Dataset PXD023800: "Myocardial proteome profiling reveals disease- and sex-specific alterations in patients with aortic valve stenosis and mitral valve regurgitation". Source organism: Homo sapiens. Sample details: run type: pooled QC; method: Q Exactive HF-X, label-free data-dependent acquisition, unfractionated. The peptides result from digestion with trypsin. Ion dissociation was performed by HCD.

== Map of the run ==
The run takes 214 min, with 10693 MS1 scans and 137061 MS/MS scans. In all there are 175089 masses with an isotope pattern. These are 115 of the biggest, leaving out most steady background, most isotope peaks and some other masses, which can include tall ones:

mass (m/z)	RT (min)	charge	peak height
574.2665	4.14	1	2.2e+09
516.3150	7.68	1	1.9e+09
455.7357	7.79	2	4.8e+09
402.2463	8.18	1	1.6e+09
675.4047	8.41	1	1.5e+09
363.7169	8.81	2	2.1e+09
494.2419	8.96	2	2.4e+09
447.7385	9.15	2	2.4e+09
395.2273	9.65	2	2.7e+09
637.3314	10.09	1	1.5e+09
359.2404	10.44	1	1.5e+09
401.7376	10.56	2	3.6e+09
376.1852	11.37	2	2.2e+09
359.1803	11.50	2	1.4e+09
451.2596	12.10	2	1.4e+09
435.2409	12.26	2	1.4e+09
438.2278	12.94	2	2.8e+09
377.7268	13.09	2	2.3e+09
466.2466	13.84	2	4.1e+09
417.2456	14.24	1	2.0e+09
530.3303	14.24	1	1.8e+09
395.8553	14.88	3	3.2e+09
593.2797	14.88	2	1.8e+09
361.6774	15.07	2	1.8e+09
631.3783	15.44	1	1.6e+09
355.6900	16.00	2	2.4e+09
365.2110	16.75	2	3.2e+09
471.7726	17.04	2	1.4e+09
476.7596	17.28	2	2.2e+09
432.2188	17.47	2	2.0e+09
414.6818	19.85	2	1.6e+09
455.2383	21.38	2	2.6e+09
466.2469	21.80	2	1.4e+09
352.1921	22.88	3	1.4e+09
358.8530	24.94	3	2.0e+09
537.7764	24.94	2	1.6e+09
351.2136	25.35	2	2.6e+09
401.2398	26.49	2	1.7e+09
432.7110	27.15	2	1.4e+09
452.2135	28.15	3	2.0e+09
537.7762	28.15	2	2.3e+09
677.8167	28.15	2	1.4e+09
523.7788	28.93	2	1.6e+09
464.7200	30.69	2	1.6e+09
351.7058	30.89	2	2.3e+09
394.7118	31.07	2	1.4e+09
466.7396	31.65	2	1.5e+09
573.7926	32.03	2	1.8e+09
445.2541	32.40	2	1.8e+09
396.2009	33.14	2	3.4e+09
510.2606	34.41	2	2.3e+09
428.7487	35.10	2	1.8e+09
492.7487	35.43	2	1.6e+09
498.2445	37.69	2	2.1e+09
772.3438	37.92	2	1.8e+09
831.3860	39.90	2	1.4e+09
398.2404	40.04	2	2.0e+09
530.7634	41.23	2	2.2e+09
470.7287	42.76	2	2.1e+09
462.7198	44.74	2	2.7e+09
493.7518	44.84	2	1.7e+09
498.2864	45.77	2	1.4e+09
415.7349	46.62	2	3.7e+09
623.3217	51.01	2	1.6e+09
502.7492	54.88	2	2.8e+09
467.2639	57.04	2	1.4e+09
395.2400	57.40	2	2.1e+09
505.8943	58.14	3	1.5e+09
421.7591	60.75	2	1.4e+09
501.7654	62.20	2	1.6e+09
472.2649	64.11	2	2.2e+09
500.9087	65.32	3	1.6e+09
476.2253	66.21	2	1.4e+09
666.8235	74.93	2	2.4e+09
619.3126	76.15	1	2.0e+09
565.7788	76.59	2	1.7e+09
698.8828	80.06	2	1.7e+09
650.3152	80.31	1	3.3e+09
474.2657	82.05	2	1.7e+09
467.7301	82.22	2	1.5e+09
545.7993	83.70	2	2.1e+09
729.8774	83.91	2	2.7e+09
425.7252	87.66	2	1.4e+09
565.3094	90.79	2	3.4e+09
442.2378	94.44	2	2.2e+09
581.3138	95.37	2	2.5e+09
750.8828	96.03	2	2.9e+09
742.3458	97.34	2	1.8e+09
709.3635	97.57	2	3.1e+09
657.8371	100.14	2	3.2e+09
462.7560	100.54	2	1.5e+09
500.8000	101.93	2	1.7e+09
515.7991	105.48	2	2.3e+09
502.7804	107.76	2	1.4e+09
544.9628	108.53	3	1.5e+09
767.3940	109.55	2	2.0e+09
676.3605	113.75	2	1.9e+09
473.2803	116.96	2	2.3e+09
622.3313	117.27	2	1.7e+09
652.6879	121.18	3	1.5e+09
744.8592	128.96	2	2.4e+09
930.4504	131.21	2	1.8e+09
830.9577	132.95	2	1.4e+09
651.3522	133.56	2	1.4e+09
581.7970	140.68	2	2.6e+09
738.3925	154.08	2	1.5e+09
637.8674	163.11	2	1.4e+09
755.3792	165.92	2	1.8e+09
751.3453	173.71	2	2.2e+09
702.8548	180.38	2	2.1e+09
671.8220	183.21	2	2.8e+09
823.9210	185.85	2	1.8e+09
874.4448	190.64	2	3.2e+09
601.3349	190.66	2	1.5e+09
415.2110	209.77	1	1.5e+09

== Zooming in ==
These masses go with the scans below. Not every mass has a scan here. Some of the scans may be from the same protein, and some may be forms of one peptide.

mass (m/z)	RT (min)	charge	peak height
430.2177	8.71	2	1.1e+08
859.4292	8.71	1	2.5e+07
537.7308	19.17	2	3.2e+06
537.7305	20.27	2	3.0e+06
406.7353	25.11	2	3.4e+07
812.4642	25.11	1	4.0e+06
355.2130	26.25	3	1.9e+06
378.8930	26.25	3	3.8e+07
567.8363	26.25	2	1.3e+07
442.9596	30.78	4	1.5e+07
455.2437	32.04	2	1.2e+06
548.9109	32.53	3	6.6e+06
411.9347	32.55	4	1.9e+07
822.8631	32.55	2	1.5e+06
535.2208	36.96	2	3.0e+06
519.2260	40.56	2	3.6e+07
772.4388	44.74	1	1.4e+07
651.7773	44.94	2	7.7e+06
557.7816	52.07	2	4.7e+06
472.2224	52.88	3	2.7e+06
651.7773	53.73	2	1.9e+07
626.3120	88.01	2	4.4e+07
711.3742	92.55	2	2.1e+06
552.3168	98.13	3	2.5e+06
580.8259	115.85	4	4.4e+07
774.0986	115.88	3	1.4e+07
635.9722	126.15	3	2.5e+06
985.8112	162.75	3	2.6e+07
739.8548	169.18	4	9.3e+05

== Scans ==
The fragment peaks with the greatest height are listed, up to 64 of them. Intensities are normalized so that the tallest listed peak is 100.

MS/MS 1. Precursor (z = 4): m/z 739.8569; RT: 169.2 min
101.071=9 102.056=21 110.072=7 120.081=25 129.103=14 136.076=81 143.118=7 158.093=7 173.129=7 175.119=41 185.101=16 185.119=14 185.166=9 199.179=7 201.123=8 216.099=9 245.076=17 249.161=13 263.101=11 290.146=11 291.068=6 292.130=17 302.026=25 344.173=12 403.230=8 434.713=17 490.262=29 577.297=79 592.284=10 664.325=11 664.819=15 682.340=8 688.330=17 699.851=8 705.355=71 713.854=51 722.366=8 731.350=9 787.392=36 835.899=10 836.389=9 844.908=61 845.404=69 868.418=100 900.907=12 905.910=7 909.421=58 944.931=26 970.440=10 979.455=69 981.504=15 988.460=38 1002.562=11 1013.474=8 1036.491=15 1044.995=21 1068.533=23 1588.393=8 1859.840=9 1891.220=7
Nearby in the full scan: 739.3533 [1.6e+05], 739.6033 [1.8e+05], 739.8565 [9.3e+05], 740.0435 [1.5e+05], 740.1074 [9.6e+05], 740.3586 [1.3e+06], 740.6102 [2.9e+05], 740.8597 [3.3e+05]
Leading candidate: KPLDYVQDHSSGVFN(+0.98)EASLYQSSIDR (95%)
Fragment annotation: 868.418 (y7), 136.076 (Y immonium), 577.297 (y5), 705.355 (y6), 845.404 (b15^2 M+1), 979.455 (b18-H2O^2), 844.908 (b15^2), 909.421 (b16^2), 713.854 (b13^2), 175.119 (y1), 988.460 (b18^2), 787.392 (b14^2), 490.262 (y4), 944.931 (b17^2), 120.081 (F immonium), 1068.533 (y9), 102.056 (E immonium), 1044.995 (b19^2), 292.130 (int(YQ)), 245.076 (int(N(+0.98)E)), 434.713 (y7^2), 688.330 (y6-NH3), 1036.491 (b19-NH3^2), 981.504 (y8), 900.907 (b16-NH3^2), 344.173 (y6-H2O^2), 290.146 (y2), 263.101 (int(FN(+0.98))), 664.325 (b12^2), 592.284 (b10^2), 835.899 (b15-H2O^2), 101.071 (Q immonium), 216.099 (int(QS)), 836.389 (b15-NH3^2), 201.123 (int(SL)), 403.230 (y3), 110.072 (H immonium), 173.129 (int(SL-CO)), 158.093 (y1-NH3)

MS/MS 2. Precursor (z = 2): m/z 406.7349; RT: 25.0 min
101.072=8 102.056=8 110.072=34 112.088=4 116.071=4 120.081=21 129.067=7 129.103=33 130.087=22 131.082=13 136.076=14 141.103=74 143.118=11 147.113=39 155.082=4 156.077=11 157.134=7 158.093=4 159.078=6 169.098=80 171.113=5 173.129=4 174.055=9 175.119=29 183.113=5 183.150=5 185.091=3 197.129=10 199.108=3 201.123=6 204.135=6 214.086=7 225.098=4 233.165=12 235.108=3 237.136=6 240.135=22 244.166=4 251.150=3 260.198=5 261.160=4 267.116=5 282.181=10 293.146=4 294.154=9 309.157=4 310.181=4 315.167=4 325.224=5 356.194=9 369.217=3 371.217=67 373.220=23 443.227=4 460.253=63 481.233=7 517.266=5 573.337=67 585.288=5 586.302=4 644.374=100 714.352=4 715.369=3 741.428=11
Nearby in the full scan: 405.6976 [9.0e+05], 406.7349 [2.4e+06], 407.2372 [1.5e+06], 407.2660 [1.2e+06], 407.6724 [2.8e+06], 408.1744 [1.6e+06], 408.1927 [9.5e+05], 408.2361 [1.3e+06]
Leading candidate: APALSPTR (99%)
Fragment annotation: 644.374 (y6), 169.098 (b2), 141.103 (a2), 573.337 (y5), 371.217 (y7^2), 460.253 (y4), 175.119 (y1), 373.220 (y3), 240.135 (b3), 741.428 (y7), 282.181 (int(PAL)), 356.194 (y3-NH3), 201.123 (int(LS)), 183.113 (int(LS-H2O)), 171.113 (int(PT-CO)), 112.088 (R-NH3 immonium), 158.093 (y1-NH3), 443.227 (y4-NH3), 173.129 (int(LS-CO)), 185.091 (int(SP)), 199.108 (int(PT)), 369.217 (int(PALS))

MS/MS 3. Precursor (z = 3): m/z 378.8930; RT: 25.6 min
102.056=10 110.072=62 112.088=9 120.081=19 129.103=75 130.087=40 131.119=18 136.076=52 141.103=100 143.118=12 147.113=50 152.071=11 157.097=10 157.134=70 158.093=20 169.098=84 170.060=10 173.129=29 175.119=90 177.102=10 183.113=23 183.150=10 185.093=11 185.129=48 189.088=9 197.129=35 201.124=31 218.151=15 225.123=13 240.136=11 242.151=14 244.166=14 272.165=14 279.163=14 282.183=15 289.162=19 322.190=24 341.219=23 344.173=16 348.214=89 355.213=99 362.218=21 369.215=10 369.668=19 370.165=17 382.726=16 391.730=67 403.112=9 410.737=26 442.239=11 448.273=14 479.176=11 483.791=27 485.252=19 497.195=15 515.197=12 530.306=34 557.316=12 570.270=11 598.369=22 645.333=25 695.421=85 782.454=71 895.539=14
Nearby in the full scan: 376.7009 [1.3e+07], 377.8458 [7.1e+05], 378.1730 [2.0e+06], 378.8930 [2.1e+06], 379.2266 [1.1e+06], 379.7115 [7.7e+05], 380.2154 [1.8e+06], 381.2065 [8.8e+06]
Compared with scan 2, this peptide measures about 322.20 Da heavier. The peaks in common include scan 2's b2 and b3. Shifted by that mass: that scan's y3 to 695.421 (y6 here), y4 to 782.454 (y7 here), y5 to 895.539 (y8 here).
Leading candidate: APALSPTRPPK (99%)
Fragment annotation: 141.103 (a2), 355.213 (y10^3), 348.214 (y6^2), 695.421 (y6), 169.098 (b2), 129.103 (y1-H2O), 782.454 (y7), 391.730 (y7^2), 147.113 (y1), 130.087 (y1-NH3), 483.791 (y9^2), 341.219 (y3), 598.369 (y5), 382.726 (y7-H2O^2), 282.183 (int(PAL)), 244.166 (y2), 895.539 (y8), 448.273 (y8^2), 442.239 (int(SPTR)), 240.136 (b3), 369.215 (int(PALS)), 112.088 (R-NH3 immonium)

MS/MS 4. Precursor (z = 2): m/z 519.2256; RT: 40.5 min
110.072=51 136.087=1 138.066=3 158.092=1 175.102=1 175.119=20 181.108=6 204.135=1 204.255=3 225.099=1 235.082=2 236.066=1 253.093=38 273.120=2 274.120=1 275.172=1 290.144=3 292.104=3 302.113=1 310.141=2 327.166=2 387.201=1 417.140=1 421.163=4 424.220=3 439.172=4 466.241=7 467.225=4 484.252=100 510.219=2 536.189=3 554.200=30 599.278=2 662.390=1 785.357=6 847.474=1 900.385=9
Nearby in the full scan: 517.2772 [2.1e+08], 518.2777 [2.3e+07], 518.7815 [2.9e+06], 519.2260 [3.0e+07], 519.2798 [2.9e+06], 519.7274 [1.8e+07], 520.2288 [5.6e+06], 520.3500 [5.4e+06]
Leading candidate: HDWDPPDR (99%)
Fragment annotation: 484.252 (y4), 110.072 (H immonium), 253.093 (b2), 554.200 (b4), 175.119 (y1), 900.385 (y7), 466.241 (y4-H2O), 785.357 (y6), 439.172 (b3), 467.225 (y4-NH3), 421.163 (b3-H2O), 290.144 (y2), 536.189 (b4-H2O), 510.219 (precursor-H2O^2), 235.082 (b2-H2O), 599.278 (y5), 273.120 (y2-NH3), 310.141 (int(DPP)), 387.201 (y3), 302.113 (int(DW)), 158.092 (y1-NH3), 417.140 (int(DWD)), 274.120 (int(DW-CO)), 225.099 (a2)

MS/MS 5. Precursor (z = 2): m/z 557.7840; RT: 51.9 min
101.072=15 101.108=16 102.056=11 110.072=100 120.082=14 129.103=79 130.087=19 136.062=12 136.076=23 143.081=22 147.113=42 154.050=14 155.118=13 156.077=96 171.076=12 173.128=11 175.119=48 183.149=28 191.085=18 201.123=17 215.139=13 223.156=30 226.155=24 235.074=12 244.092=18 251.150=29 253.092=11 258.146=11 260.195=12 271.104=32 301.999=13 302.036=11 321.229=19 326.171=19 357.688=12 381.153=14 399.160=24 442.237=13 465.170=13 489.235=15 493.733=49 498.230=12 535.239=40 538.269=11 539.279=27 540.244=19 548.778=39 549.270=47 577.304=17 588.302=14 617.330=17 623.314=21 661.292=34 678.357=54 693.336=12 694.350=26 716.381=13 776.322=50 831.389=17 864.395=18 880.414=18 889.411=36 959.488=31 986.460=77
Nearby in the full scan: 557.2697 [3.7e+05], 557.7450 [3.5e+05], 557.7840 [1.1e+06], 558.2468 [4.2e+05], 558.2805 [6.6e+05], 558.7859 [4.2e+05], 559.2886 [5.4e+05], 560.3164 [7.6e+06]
Leading candidate: KPLDYVQDH (90%)
Fragment annotation: 110.072 (H immonium), 156.077 (y1), 986.460 (y8), 776.322 (y6), 493.733 (y8^2), 549.270 (precursor-NH3^2), 548.778 (precursor-H2O^2), 889.411 (y7), 661.292 (y5), 271.104 (y2), 959.488 (b8), 399.160 (y3), 226.155 (b2), 136.076 (Y immonium), 321.229 (b3-H2O), 326.171 (int(PLD)), 244.092 (int(QD)), 617.330 (b5), 101.108 (a1), 489.235 (int(PLDY)), 101.072 (Q immonium), 381.153 (y3-H2O), 588.302 (int(PLDYV)), 498.230 (y4), 253.092 (y2-H2O)

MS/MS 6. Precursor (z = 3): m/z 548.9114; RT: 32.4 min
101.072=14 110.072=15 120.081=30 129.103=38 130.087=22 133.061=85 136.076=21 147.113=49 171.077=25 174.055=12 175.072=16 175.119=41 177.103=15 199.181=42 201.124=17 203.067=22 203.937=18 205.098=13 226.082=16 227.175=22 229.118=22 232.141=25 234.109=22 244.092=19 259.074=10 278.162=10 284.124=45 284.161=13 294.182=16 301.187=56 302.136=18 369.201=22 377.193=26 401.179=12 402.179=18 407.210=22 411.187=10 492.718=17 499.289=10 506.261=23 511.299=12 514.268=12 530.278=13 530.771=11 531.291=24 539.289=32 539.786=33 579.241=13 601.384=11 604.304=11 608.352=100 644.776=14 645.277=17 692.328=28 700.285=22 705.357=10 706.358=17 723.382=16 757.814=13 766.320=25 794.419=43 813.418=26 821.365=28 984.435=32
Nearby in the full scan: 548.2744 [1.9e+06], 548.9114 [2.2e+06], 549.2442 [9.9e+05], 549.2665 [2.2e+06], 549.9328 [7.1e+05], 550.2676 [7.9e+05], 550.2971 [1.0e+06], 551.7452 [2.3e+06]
Leading candidate: IDQNW(+3.99)YEGEHHGR (90%)
Fragment annotation: 175.119 (y1), 984.435 (y8), 692.328 (y6), 821.365 (y7), 766.320 (y12^2), 232.141 (y2), 506.261 (y4), 369.201 (y3), 229.118 (b2), 136.076 (Y immonium), 402.179 (y7-H2O^2), 492.718 (y8^2), 645.277 (y10^2 M+1), 201.124 (a2), 110.072 (H immonium), 644.776 (y10^2), 101.072 (Q immonium), 579.241 (y9-NH3^2), 757.814 (y12-NH3^2), 411.187 (y7^2)

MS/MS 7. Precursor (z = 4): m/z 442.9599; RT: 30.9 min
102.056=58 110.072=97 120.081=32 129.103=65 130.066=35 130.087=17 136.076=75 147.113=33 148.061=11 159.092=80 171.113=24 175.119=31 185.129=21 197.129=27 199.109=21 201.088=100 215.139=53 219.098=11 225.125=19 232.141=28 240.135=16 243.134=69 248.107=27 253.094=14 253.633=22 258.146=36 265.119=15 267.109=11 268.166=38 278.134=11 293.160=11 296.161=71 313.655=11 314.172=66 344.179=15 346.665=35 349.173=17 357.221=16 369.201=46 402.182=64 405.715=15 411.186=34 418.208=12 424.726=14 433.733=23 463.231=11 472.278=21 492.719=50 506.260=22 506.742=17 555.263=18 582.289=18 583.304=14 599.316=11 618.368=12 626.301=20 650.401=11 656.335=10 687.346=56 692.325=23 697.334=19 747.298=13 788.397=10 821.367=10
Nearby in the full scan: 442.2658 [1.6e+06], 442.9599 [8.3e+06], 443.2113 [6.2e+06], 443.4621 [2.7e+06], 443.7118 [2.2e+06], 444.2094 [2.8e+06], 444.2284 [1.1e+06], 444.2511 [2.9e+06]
Compared with scan 6, this peptide measures about 124.10 Da heavier. Shared peaks include that scan's y1, y2, y3, y4, y6, y7, y7^2 and y8^2.
Leading candidate: KIDQNWYEGEHHGR (99%)
Fragment annotation: 110.072 (H immonium), 159.092 (W immonium), 136.076 (Y immonium), 402.182 (y7-H2O^2), 102.056 (E immonium), 492.719 (y8^2), 369.201 (y3), 346.665 (y6^2), 411.186 (y7^2), 175.119 (y1), 232.141 (y2), 692.325 (y6), 253.633 (y4^2), 506.260 (y4), 582.289 (b5-NH3), 599.316 (b5), 821.367 (y7)

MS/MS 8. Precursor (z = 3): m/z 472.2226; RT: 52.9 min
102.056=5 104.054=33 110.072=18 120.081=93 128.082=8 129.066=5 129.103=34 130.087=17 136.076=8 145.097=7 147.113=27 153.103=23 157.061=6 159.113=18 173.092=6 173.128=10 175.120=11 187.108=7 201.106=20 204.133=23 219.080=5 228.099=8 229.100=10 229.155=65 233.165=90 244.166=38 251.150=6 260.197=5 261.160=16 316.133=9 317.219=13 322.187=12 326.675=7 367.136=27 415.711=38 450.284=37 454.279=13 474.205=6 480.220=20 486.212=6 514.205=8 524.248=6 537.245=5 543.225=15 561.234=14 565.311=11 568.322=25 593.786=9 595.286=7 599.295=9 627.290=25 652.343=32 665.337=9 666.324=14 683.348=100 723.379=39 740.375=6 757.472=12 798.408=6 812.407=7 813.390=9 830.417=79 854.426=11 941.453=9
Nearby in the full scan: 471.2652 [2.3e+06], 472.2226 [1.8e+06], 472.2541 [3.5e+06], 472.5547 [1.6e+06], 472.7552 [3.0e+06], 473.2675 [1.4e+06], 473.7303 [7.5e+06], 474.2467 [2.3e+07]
Leading candidate: PMSSASMASDFRK (99%)
Fragment annotation: 120.081 (F immonium), 723.379 (y6), 450.284 (y3), 129.103 (y1-H2O), 104.054 (M immonium), 652.343 (y5), 147.113 (y1), 201.106 (a2), 130.087 (y1-NH3), 543.225 (b6-H2O), 561.234 (b6), 565.311 (y4), 854.426 (y7), 229.100 (b2), 941.453 (y8), 316.133 (b3), 593.786 (y11^2), 326.675 (y5^2), 474.205 (b5)

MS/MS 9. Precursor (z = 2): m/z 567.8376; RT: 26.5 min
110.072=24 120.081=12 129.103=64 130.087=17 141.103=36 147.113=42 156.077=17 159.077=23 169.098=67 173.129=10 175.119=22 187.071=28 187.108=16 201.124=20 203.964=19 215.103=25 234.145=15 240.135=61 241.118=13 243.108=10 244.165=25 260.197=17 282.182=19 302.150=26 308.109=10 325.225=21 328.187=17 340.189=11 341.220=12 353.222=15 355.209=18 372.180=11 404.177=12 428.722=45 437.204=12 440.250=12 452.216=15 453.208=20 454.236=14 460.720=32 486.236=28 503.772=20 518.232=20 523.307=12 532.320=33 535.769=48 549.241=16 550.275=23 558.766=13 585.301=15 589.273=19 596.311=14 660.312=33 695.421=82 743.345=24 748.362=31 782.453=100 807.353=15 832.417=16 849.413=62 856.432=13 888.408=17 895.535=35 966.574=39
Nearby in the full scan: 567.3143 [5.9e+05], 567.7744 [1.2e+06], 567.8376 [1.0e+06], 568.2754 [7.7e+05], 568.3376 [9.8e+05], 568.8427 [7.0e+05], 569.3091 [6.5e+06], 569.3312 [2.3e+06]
The same neutral mass as scan 3, at another charge. Recurring here: scan 3's b2, b3, y1, y2, y3, y6, y7 and y8.
Leading candidate: APALSPTRPPK (99%)
Fragment annotation: 782.453 (y7), 695.421 (y6), 169.098 (b2), 129.103 (y1-H2O), 240.135 (b3), 147.113 (y1), 966.574 (y9), 141.103 (a2), 895.535 (y8), 532.320 (y10^2), 244.165 (y2), 325.225 (a4), 282.182 (int(PAL)), 130.087 (y1-NH3), 353.222 (b4), 341.220 (y3), 523.307 (y10-H2O^2), 440.250 (b5)
Probable co-eluting peptide: DAVTYTEHAK (2+), giving 187.071 (b2), 355.209 (y3), 585.301 (y5), 748.362 (y6), 849.413 (y7)

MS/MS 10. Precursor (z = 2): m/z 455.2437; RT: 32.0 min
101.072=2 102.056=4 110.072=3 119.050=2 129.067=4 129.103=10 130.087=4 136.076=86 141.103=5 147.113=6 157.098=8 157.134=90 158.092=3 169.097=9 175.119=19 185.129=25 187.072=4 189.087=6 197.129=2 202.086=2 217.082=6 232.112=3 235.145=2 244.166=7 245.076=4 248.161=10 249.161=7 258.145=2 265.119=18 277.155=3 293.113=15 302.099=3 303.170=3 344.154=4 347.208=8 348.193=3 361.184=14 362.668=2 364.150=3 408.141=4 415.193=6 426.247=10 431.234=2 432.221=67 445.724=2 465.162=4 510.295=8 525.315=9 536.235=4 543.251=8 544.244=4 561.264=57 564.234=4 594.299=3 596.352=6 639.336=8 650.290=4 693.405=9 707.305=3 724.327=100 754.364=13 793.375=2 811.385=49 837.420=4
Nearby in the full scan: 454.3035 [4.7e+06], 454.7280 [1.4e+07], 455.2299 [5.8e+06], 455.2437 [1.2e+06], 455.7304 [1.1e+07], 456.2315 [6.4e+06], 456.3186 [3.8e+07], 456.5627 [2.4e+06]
Leading candidate: SEPAVGPPR (75%)
Fragment annotation: 175.119 (y1), 426.247 (y4), 525.315 (y5), 693.405 (y7), 347.208 (y7^2), 596.352 (y6), 189.087 (a2), 217.082 (b2), 102.056 (E immonium), 158.092 (y1-NH3)

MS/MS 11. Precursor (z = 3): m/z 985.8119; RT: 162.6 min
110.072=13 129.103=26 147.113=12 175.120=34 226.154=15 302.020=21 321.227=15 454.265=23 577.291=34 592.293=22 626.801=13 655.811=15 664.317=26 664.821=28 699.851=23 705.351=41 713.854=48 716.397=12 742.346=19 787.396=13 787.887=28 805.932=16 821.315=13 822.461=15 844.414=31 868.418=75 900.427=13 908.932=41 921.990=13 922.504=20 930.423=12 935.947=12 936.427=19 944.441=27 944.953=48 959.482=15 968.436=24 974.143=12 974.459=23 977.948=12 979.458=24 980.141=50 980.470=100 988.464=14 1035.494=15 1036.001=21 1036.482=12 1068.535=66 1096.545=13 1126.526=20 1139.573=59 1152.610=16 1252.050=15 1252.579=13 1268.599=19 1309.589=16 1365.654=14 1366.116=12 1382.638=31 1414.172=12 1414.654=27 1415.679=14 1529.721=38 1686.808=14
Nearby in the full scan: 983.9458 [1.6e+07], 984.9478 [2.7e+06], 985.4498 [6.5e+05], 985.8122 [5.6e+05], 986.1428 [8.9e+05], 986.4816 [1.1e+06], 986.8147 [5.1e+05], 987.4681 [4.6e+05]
Compared with scan 1, this peptide measures about 0.98 Da lighter. Recurring here: that scan's b12^2, b13^2, b14^2, y1, y5, y6, y7 and y9. Moved by the same mass, divided by the ion's charge: that scan's b15^2 to 844.414, b16^2 to 908.932, b17^2 to 944.441.
Leading candidate: KPLDYVQDHSSGVFNEASLYQSSIDR (99%)
Fragment annotation: 980.470 (precursor-NH3^3 M+1), 868.418 (y7), 1068.535 (y9), 1139.573 (y10), 980.141 (precursor-NH3^3), 713.854 (b13^2), 908.932 (b16^2), 705.351 (y6), 1529.721 (y13), 175.120 (y1), 577.291 (y5), 1382.638 (y12), 844.414 (b15^2), 664.821 (b12^2 M+1), 944.441 (b17^2), 664.317 (b12^2), 979.458 (b18-NH3^2), 454.265 (b4), 592.293 (b10^2), 1036.001 (b19-NH3^2), 1268.599 (y11), 226.154 (b2), 959.482 (b8), 1035.494 (b19-H2O^2), 655.811 (b12-NH3^2), 321.227 (b3-H2O), 1365.654 (y24^2), 787.396 (b14^2), 1252.579 (b11-H2O), 110.072 (H immonium), 900.427 (b16-NH3^2), 626.801 (b11-H2O^2), 1096.545 (b9), 1414.172 (y25^2), 716.397 (b6), 935.947 (b17-NH3^2)

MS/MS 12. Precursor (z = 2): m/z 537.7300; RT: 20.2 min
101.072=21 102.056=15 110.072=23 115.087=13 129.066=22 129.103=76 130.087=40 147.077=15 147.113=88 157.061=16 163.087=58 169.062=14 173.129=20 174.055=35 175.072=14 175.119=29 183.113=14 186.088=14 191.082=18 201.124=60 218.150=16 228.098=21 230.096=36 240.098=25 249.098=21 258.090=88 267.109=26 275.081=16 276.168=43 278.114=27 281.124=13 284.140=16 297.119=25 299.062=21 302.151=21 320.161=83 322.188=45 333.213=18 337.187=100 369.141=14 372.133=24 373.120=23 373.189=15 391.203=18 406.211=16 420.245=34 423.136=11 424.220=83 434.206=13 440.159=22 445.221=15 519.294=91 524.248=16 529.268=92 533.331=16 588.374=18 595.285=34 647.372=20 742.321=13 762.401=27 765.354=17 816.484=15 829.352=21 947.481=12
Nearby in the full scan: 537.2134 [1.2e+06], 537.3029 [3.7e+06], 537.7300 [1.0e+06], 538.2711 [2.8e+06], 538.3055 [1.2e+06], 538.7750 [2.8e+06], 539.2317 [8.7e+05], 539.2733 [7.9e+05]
Leading candidate: SSASM(+15.99)ASDFR (90%)
Fragment annotation: 322.188 (y2), 595.285 (y5), 175.119 (y1), 228.098 (b3-H2O), 829.352 (y7), 765.354 (y7-CH4SO), 157.061 (b2-H2O), 524.248 (y4), 147.077 (a2), 175.072 (b2), 742.321 (y6)

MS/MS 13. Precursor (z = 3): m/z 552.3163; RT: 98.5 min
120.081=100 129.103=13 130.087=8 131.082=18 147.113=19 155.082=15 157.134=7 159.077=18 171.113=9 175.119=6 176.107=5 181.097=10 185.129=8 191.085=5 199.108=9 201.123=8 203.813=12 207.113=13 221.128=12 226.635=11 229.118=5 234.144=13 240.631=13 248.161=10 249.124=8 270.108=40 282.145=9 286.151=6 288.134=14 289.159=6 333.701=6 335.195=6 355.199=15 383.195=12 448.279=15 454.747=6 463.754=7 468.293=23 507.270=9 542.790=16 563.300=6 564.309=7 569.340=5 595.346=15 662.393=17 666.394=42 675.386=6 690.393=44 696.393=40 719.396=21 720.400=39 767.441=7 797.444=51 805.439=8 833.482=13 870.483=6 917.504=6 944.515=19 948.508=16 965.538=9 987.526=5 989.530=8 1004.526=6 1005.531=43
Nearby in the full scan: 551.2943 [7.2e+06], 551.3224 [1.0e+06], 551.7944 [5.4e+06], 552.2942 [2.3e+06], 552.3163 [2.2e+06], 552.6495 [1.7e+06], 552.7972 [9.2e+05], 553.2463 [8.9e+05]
Leading candidate: ERPPPLPTTPTPVPR (99%)
Fragment annotation: 690.393 (b6), 666.394 (y6), 468.293 (y4), 948.508 (y9-NH3), 240.631 (b4^2), 965.538 (y9), 767.441 (y7), 333.701 (y6^2), 289.159 (b5^2), 286.151 (b2), 870.483 (b8-H2O), 175.119 (y1), 569.340 (y5)

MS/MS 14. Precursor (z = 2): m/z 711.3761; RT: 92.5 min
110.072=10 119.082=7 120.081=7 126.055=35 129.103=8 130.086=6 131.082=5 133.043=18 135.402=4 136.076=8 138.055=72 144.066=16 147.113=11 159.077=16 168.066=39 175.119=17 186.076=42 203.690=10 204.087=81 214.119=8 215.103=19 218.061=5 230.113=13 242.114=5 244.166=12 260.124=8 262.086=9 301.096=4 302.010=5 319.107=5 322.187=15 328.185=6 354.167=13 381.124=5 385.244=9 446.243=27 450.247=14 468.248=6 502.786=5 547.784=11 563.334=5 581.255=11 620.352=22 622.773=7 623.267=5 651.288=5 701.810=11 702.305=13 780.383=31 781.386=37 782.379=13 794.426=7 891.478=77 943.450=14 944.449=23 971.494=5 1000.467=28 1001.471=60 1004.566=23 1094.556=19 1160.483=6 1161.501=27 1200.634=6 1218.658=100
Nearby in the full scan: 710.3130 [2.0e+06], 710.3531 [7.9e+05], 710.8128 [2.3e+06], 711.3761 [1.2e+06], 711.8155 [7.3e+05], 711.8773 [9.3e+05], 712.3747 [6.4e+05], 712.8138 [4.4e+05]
Leading candidate: VDLPGSSTTLTK, carrying O-linked sugar of composition HexNAc1 (+203.079 Da) at an undetermined site (90%)
Fragment annotation: 1218.658 (Y0), 204.087 (ox HexNAc), 891.478 (y9), 138.055 (ox HexNAc fragment), 186.076 (ox HexNAc-H2O), 168.066 (ox HexNAc-2H2O), 446.243 (y9^2), 1004.566 (y10), 215.103 (b2), 144.066 (ox HexNAc fragment), 147.113 (y1), 129.103 (y1-H2O), 794.426 (y8), 328.185 (b3), 130.086 (y1-NH3), 502.786 (y10^2), 242.114 (int(PGS))

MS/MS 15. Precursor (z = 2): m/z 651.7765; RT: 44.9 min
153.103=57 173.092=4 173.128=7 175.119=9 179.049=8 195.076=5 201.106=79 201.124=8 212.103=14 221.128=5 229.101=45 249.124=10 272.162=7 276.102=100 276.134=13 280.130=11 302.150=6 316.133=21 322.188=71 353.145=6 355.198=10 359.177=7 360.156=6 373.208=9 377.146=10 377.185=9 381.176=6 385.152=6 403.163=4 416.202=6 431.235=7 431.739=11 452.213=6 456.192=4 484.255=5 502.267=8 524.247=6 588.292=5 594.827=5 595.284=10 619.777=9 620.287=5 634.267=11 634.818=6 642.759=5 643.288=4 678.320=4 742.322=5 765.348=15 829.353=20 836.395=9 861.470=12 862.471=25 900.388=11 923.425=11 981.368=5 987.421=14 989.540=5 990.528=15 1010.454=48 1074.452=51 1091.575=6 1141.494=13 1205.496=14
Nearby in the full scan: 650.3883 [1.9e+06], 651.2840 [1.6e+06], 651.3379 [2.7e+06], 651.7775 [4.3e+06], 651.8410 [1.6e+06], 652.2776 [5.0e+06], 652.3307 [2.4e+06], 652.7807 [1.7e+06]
Against scan 12, the neutral mass is about 228.09 Da heavier. Recurring here: scan 12's y1, y2, y4, y5, y6 and y7. Shifted by that mass: scan 12's b2 to 403.163 (b4 here).
Leading candidate: PMSSASM(+15.99)ASDFR (99%)
Fragment annotation: 201.106 (a2), 322.188 (y2), 1074.452 (y10), 1010.454 (y10-CH4SO), 229.101 (b2), 316.133 (b3), 829.353 (y7), 765.348 (y7-CH4SO), 1205.496 (y11), 987.421 (y9), 1141.494 (y11-CH4SO), 900.388 (y8), 923.425 (y9-CH4SO), 595.284 (y5), 377.146 (int(MSSA)), 619.777 (precursor-CH4SO^2), 175.119 (y1), 836.395 (y8-CH4SO), 385.152 (b4-H2O), 524.247 (y4), 742.322 (y6), 981.368 (b10), 678.320 (y6-CH4SO), 403.163 (b4), 456.192 (b5-H2O)

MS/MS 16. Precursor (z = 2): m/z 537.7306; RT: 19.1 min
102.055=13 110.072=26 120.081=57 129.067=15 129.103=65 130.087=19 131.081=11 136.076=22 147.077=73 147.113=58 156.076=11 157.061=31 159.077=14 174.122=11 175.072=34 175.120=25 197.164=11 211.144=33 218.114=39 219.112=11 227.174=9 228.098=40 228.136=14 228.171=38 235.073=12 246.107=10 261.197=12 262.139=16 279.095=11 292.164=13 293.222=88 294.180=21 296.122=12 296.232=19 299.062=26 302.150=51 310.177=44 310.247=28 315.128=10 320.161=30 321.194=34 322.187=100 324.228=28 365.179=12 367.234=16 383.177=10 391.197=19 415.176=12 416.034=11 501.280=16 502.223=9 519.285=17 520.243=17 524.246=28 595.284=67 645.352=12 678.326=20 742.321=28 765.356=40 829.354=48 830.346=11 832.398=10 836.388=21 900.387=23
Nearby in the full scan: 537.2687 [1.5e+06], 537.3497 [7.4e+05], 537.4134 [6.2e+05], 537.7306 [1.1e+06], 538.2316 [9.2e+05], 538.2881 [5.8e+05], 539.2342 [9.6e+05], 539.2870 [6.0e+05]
Same precursor as scan 12. Shared peaks include scan 12's b2, y1, y2, y4, y5, y6 and y7.
Leading candidate: SSASM(+15.99)ASDFR (99%)
Fragment annotation: 322.187 (y2), 147.077 (a2), 595.284 (y5), 120.081 (F immonium), 829.354 (y7), 228.098 (b3-H2O), 765.356 (y7-CH4SO), 218.114 (a3), 175.072 (b2), 157.061 (b2-H2O), 742.321 (y6), 524.246 (y4), 175.120 (y1), 900.387 (y8), 836.388 (y8-CH4SO), 415.176 (y7^2), 315.128 (b4-H2O), 383.177 (y7-CH4SO^2), 246.107 (b3)

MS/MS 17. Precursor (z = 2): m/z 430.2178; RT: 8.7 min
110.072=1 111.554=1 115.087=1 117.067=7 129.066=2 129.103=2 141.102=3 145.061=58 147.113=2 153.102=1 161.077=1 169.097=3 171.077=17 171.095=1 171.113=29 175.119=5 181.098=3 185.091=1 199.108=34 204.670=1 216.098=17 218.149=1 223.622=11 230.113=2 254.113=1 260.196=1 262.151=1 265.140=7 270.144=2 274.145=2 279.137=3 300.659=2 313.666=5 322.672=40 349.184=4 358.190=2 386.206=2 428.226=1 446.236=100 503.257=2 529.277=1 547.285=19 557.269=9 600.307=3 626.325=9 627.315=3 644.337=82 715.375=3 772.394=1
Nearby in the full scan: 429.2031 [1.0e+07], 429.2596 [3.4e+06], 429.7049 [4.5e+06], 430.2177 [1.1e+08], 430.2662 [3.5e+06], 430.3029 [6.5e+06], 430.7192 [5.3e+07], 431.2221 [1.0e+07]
Leading candidate: SGAPTPSSR (99%)
Fragment annotation: 446.236 (y4), 644.337 (y6), 145.061 (b2), 322.672 (y6^2), 199.108 (int(PT)), 171.113 (int(PT-CO)), 547.285 (y5), 216.098 (b3), 223.622 (y4^2), 626.325 (y6-H2O), 117.067 (a2), 265.140 (y5-H2O^2), 313.666 (y6-H2O^2), 175.119 (y1), 349.184 (y3), 181.098 (int(PT-H2O)), 141.102 (int(AP-CO)), 627.315 (y6-NH3), 169.097 (int(AP)), 715.375 (y7), 358.190 (y7^2), 274.145 (y5^2), 270.144 (int(APT)), 129.066 (int(GA)), 772.394 (y8), 428.226 (y4-H2O), 529.277 (y5-H2O), 185.091 (int(PS)), 262.151 (y2)

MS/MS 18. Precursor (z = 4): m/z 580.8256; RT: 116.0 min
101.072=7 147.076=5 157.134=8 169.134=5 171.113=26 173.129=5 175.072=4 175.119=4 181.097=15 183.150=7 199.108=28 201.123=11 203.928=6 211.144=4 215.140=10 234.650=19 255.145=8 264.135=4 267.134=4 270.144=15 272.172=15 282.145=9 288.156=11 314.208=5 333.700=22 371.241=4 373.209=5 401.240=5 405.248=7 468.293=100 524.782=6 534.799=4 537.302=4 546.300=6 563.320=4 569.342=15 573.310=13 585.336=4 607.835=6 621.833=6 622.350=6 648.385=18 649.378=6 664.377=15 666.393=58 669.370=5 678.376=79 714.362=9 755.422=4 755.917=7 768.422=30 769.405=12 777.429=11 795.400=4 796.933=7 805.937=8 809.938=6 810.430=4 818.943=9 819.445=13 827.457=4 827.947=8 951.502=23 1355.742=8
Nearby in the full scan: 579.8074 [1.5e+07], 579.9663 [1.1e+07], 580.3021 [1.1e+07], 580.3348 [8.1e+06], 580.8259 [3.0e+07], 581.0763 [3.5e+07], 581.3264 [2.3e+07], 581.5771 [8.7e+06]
Compared with scan 13, this peptide measures about 665.35 Da heavier. Shared peaks include scan 13's y1, y4, y5, y6 and y6^2. Shifted by that mass, divided by the ion's charge: that scan's b2 to 951.502 (b8 here), b4^2 to 573.310 (b10^2 here), b5^2 to 621.833 (b11^2 here), b6 to 1355.742 (b12 here).
Leading candidate: SSILQHERPPPLPTTPTPVPR (99%)
Fragment annotation: 468.293 (y4), 678.376 (b12^2), 666.393 (y6), 768.422 (b14-H2O^2), 199.108 (int(PT)), 171.113 (int(PT-CO)), 951.502 (b8), 333.700 (y6^2), 234.650 (y4^2), 648.385 (y6-H2O), 181.097 (int(PT-H2O)), 569.342 (y5), 270.144 (b3-H2O), 272.172 (y2), 573.310 (b10^2), 819.445 (b15-H2O^2 M+1), 777.429 (b14^2), 201.123 (int(SI)), 288.156 (b3), 818.943 (b15-H2O^2), 827.947 (b15^2), 1355.742 (b12), 255.145 (y2-NH3), 101.072 (Q immonium), 405.248 (int(PPPL)), 183.150 (int(PL-CO)), 621.833 (b11^2), 524.782 (b9^2), 147.076 (a2), 314.208 (int(SIL)), 669.370 (b12-H2O^2), 173.129 (int(SI-CO)), 401.240 (b4), 795.400 (b7), 371.241 (y3), 175.072 (b2), 211.144 (int(PL)), 175.119 (y1)

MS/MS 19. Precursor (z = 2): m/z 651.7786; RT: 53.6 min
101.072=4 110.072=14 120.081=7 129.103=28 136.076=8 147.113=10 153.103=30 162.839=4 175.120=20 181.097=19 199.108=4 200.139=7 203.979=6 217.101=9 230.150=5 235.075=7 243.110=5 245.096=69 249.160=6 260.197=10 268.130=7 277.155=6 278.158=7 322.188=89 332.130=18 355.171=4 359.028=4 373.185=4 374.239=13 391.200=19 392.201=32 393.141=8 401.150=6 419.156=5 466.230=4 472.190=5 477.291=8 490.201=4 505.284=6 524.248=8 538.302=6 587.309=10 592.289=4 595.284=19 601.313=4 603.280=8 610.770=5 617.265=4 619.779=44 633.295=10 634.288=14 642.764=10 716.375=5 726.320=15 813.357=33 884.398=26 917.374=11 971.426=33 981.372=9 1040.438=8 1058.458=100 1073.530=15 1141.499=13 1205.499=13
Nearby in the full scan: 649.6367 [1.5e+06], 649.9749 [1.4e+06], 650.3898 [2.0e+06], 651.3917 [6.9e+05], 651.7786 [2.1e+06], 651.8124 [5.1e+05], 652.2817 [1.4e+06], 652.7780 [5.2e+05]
The same precursor as scan 15, but 9 min later. A modification may sit on another residue here, which would move the fragments between the two sites. Shared peaks include scan 15's b10, y1, y2, y4, y5 and y11.
Leading candidate: PM(+15.99)SSASMASDFR (95%) or P(+15.99)MSSASMASDFR (5%)
The doubt is over which residue is modified.
Fragment annotation for the leading candidate: 1058.458 (y10), 322.188 (y2), 245.096 (b2), 619.779 (precursor-CH4SO^2), 813.357 (y7), 971.426 (y9), 884.398 (y8), 175.120 (y1), 595.284 (y5), 181.097 (b2-CH4SO), 332.130 (b3), 726.320 (y6), 1141.499 (y11-CH4SO), 1205.499 (y11), 917.374 (b10-CH4SO), 642.764 (precursor-H2O^2), 981.372 (b10), 217.101 (a2), 524.248 (y4), 1040.438 (y10-H2O), 268.130 (b3-CH4SO), 235.075 (int(M(+15.99)S)), 120.081 (F immonium), 401.150 (b4-H2O), 419.156 (b4), 472.190 (b5-H2O), 490.201 (b5)

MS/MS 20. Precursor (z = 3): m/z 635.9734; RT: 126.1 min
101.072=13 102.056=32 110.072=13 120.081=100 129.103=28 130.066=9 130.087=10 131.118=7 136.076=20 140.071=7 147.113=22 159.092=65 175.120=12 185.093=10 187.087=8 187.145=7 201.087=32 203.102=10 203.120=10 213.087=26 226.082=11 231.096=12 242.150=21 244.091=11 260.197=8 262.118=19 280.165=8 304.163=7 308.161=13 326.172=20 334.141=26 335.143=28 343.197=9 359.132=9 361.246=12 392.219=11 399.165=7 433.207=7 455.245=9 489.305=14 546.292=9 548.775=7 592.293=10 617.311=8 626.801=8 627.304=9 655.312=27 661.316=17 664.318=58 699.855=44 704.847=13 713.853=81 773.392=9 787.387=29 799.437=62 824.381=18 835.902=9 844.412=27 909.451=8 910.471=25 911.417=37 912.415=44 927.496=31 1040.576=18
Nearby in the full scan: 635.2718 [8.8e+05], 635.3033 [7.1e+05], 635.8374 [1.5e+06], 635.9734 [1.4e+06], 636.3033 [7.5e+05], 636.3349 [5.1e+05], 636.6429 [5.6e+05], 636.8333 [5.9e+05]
Compared with scan 11, the neutral mass is about 1049.52 Da lighter. The peaks in common include that scan's b10^2, b12^2, b13^2, b14^2 and b15^2.
Leading candidate: KPLDYVQDHSSGVFNEA (75%)
Fragment annotation: 120.081 (F immonium), 713.853 (b13^2), 664.318 (b12^2), 201.087 (y2-H2O), 102.056 (E immonium), 787.387 (b14^2), 655.312 (b12-H2O^2), 844.412 (b15^2), 326.172 (int(PLD)), 136.076 (Y immonium), 704.847 (b13-H2O^2), 110.072 (H immonium), 101.072 (Q immonium), 592.293 (b10^2), 835.902 (b15-NH3^2), 627.304 (b11-H2O^2 M+1), 626.801 (b11-H2O^2), 304.163 (int(GVF)), 548.775 (b9^2)

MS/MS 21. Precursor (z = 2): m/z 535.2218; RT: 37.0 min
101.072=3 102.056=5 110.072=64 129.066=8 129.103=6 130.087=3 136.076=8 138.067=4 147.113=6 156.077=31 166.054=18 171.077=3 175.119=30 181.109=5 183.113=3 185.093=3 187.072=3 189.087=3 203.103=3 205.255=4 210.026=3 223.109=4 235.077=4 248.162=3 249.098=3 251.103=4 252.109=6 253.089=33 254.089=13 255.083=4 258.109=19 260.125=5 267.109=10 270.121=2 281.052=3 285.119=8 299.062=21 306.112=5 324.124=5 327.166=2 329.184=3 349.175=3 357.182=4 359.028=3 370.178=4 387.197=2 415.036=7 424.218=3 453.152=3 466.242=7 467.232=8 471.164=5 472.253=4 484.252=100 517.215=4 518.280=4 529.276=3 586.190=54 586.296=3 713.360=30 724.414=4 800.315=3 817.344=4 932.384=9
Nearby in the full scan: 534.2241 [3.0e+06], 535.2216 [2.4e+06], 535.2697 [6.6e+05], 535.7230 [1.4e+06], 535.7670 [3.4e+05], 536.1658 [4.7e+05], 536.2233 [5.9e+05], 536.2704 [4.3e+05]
Against scan 4, this peptide measures about 31.99 Da heavier. Shared peaks include that scan's b2, y1, y3 and y4. Shifted by that mass: scan 4's b3 to 471.164, b4 to 586.190, y6 to 817.344, y7 to 932.384.
Leading candidate: HDW(+31.99)DPPDR (90%)
Fragment annotation: 484.252 (y4), 110.072 (H immonium), 586.190 (b4), 253.089 (b2), 175.119 (y1), 932.384 (y7), 467.232 (y4-NH3), 466.242 (y4-H2O), 471.164 (b3), 370.178 (y3-NH3), 817.344 (y6), 453.152 (b3-H2O), 800.315 (y6-NH3), 387.197 (y3)

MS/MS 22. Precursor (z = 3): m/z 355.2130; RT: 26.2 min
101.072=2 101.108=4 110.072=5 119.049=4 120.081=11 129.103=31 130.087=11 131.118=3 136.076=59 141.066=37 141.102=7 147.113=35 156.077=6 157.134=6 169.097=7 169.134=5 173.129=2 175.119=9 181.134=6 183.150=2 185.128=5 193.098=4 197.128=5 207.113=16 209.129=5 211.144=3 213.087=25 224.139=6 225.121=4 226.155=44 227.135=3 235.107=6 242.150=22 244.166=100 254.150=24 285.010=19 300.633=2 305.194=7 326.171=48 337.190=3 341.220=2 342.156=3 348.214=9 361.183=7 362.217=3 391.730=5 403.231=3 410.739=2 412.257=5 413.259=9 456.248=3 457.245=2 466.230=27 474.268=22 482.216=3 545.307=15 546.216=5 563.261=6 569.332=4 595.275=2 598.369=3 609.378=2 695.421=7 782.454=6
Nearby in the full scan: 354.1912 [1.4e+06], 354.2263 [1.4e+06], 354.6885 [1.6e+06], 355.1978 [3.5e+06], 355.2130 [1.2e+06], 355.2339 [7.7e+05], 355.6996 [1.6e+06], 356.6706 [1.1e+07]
Relative to scan 3, the neutral mass is about 71.04 Da lighter. The two peak together, so the shorter may have broken off the longer in the ion source. The peaks in common include scan 3's y1, y2, y3, y5, y6, y6^2, y7 and y7^2. Shifted by that mass: scan 3's b3 to 169.097 (b2 here).
Leading candidate: PALSPTRPPK (98%)
Fragment annotation: 244.166 (y2), 226.155 (y2-H2O), 147.113 (y1), 129.103 (y1-H2O), 130.087 (y1-NH3), 348.214 (y6^2), 141.102 (a2), 695.421 (y6), 169.097 (b2), 782.454 (y7), 391.730 (y7^2), 101.108 (K immonium), 598.369 (y5), 410.739 (b8^2), 341.220 (y3)

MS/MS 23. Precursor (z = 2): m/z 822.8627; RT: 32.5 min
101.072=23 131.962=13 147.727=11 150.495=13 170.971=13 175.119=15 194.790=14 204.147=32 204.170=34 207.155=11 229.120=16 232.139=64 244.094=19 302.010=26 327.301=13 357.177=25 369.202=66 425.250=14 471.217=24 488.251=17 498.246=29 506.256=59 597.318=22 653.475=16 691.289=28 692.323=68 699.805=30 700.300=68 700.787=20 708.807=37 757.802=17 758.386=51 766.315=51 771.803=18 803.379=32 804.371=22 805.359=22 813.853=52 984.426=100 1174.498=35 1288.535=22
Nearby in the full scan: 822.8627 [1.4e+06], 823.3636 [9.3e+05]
Same neutral mass as scan 6, at another charge and at about the same time. The peaks in common include that scan's b2, y1, y2, y3, y4, y6, y8 and y12^2.
Leading candidate: IDQNW(+3.99)YEGEHHGR (90%)
Fragment annotation: 984.426 (y8), 692.323 (y6), 700.300 (y11-NH3^2), 369.202 (y3), 232.139 (y2), 506.256 (y4), 813.853 (precursor-H2O^2), 766.315 (y12^2), 708.807 (y11^2), 1174.498 (y9), 699.805 (y11-H2O^2), 357.177 (b3), 471.217 (b4), 101.072 (Q immonium), 1288.535 (y10), 244.094 (int(DQ)), 757.802 (y12-NH3^2), 229.120 (b2), 175.119 (y1)

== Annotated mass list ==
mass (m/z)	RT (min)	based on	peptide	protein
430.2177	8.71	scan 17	SGAPTPSSR	SORBS2 (or a close relative)
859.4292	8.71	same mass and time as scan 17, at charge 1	SGAPTPSSR	SORBS2 (or a close relative)
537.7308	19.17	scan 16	SSASM(+15.99)ASDFR	SORBS2 (or a close relative)
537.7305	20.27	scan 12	SSASM(+15.99)ASDFR	SORBS2 (or a close relative)
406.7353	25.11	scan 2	APALSPTR	SORBS2 (or a close relative)
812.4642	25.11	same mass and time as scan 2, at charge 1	APALSPTR	SORBS2 (or a close relative)
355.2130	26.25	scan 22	PALSPTRPPK	SORBS2 (or a close relative)
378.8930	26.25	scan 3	APALSPTRPPK	SORBS2 (or a close relative)
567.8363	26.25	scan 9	APALSPTRPPK	SORBS2 (or a close relative)
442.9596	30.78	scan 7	KIDQNWYEGEHHGR	SORBS2 (or a close relative)
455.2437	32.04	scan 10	SEPAVGPPR (uncertain)	SORBS2 (or a close relative), if the peptide is right
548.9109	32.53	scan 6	IDQNW(+3.99)YEGEHHGR	SORBS2 (or a close relative)
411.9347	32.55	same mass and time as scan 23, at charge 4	IDQNW(+3.99)YEGEHHGR	SORBS2 (or a close relative)
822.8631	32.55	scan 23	IDQNW(+3.99)YEGEHHGR	SORBS2 (or a close relative)
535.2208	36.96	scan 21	HDW(+31.99)DPPDR	SORBS2 (or a close relative)
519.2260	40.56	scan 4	HDWDPPDR	SORBS2 (or a close relative)
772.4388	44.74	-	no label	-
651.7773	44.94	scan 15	PMSSASM(+15.99)ASDFR	SORBS2 (or a close relative)
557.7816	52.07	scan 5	KPLDYVQDH	SORBS2 (or a close relative)
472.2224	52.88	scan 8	PMSSASMASDFRK	SORBS2 (or a close relative)
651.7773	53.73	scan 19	PM(+15.99)SSASMASDFR (site uncertain)	SORBS2 (or a close relative)
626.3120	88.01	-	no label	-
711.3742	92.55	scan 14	VDLPGSSTTLTK + O-linked sugar of composition HexNAc1 (+203.079 Da) (site open)	SORBS2 (or a close relative)
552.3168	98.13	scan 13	ERPPPLPTTPTPVPR	SORBS2 (or a close relative)
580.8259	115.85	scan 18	SSILQHERPPPLPTTPTPVPR	SORBS2 (or a close relative)
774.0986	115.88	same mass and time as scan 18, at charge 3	SSILQHERPPPLPTTPTPVPR	SORBS2 (or a close relative)
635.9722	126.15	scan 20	KPLDYVQDHSSGVFNEA (uncertain)	SORBS2 (or a close relative), if the peptide is right
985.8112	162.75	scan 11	KPLDYVQDHSSGVFNEASLYQSSIDR	SORBS2 (or a close relative)
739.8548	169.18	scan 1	KPLDYVQDHSSGVFN(+0.98)EASLYQSSIDR	SORBS2 (or a close relative)

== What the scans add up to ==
- Scans 1, 2, 3, 4, 5, 6, 7, 8, 9, 11, 12, 13, 14, 15, 16, 17, 18, 19, 21, 22 and 23: 15 peptides of Isoform 10 of Sorbin and SH3 domain-containing protein 2 (SORBS2, O94875-10). These scans cover residues 370-377, 399-419, 444-489, 494-506, 533-544 and 619-632 of its 824 residues. Each could also come from a close relative. Scans 10 and 20 may belong here too.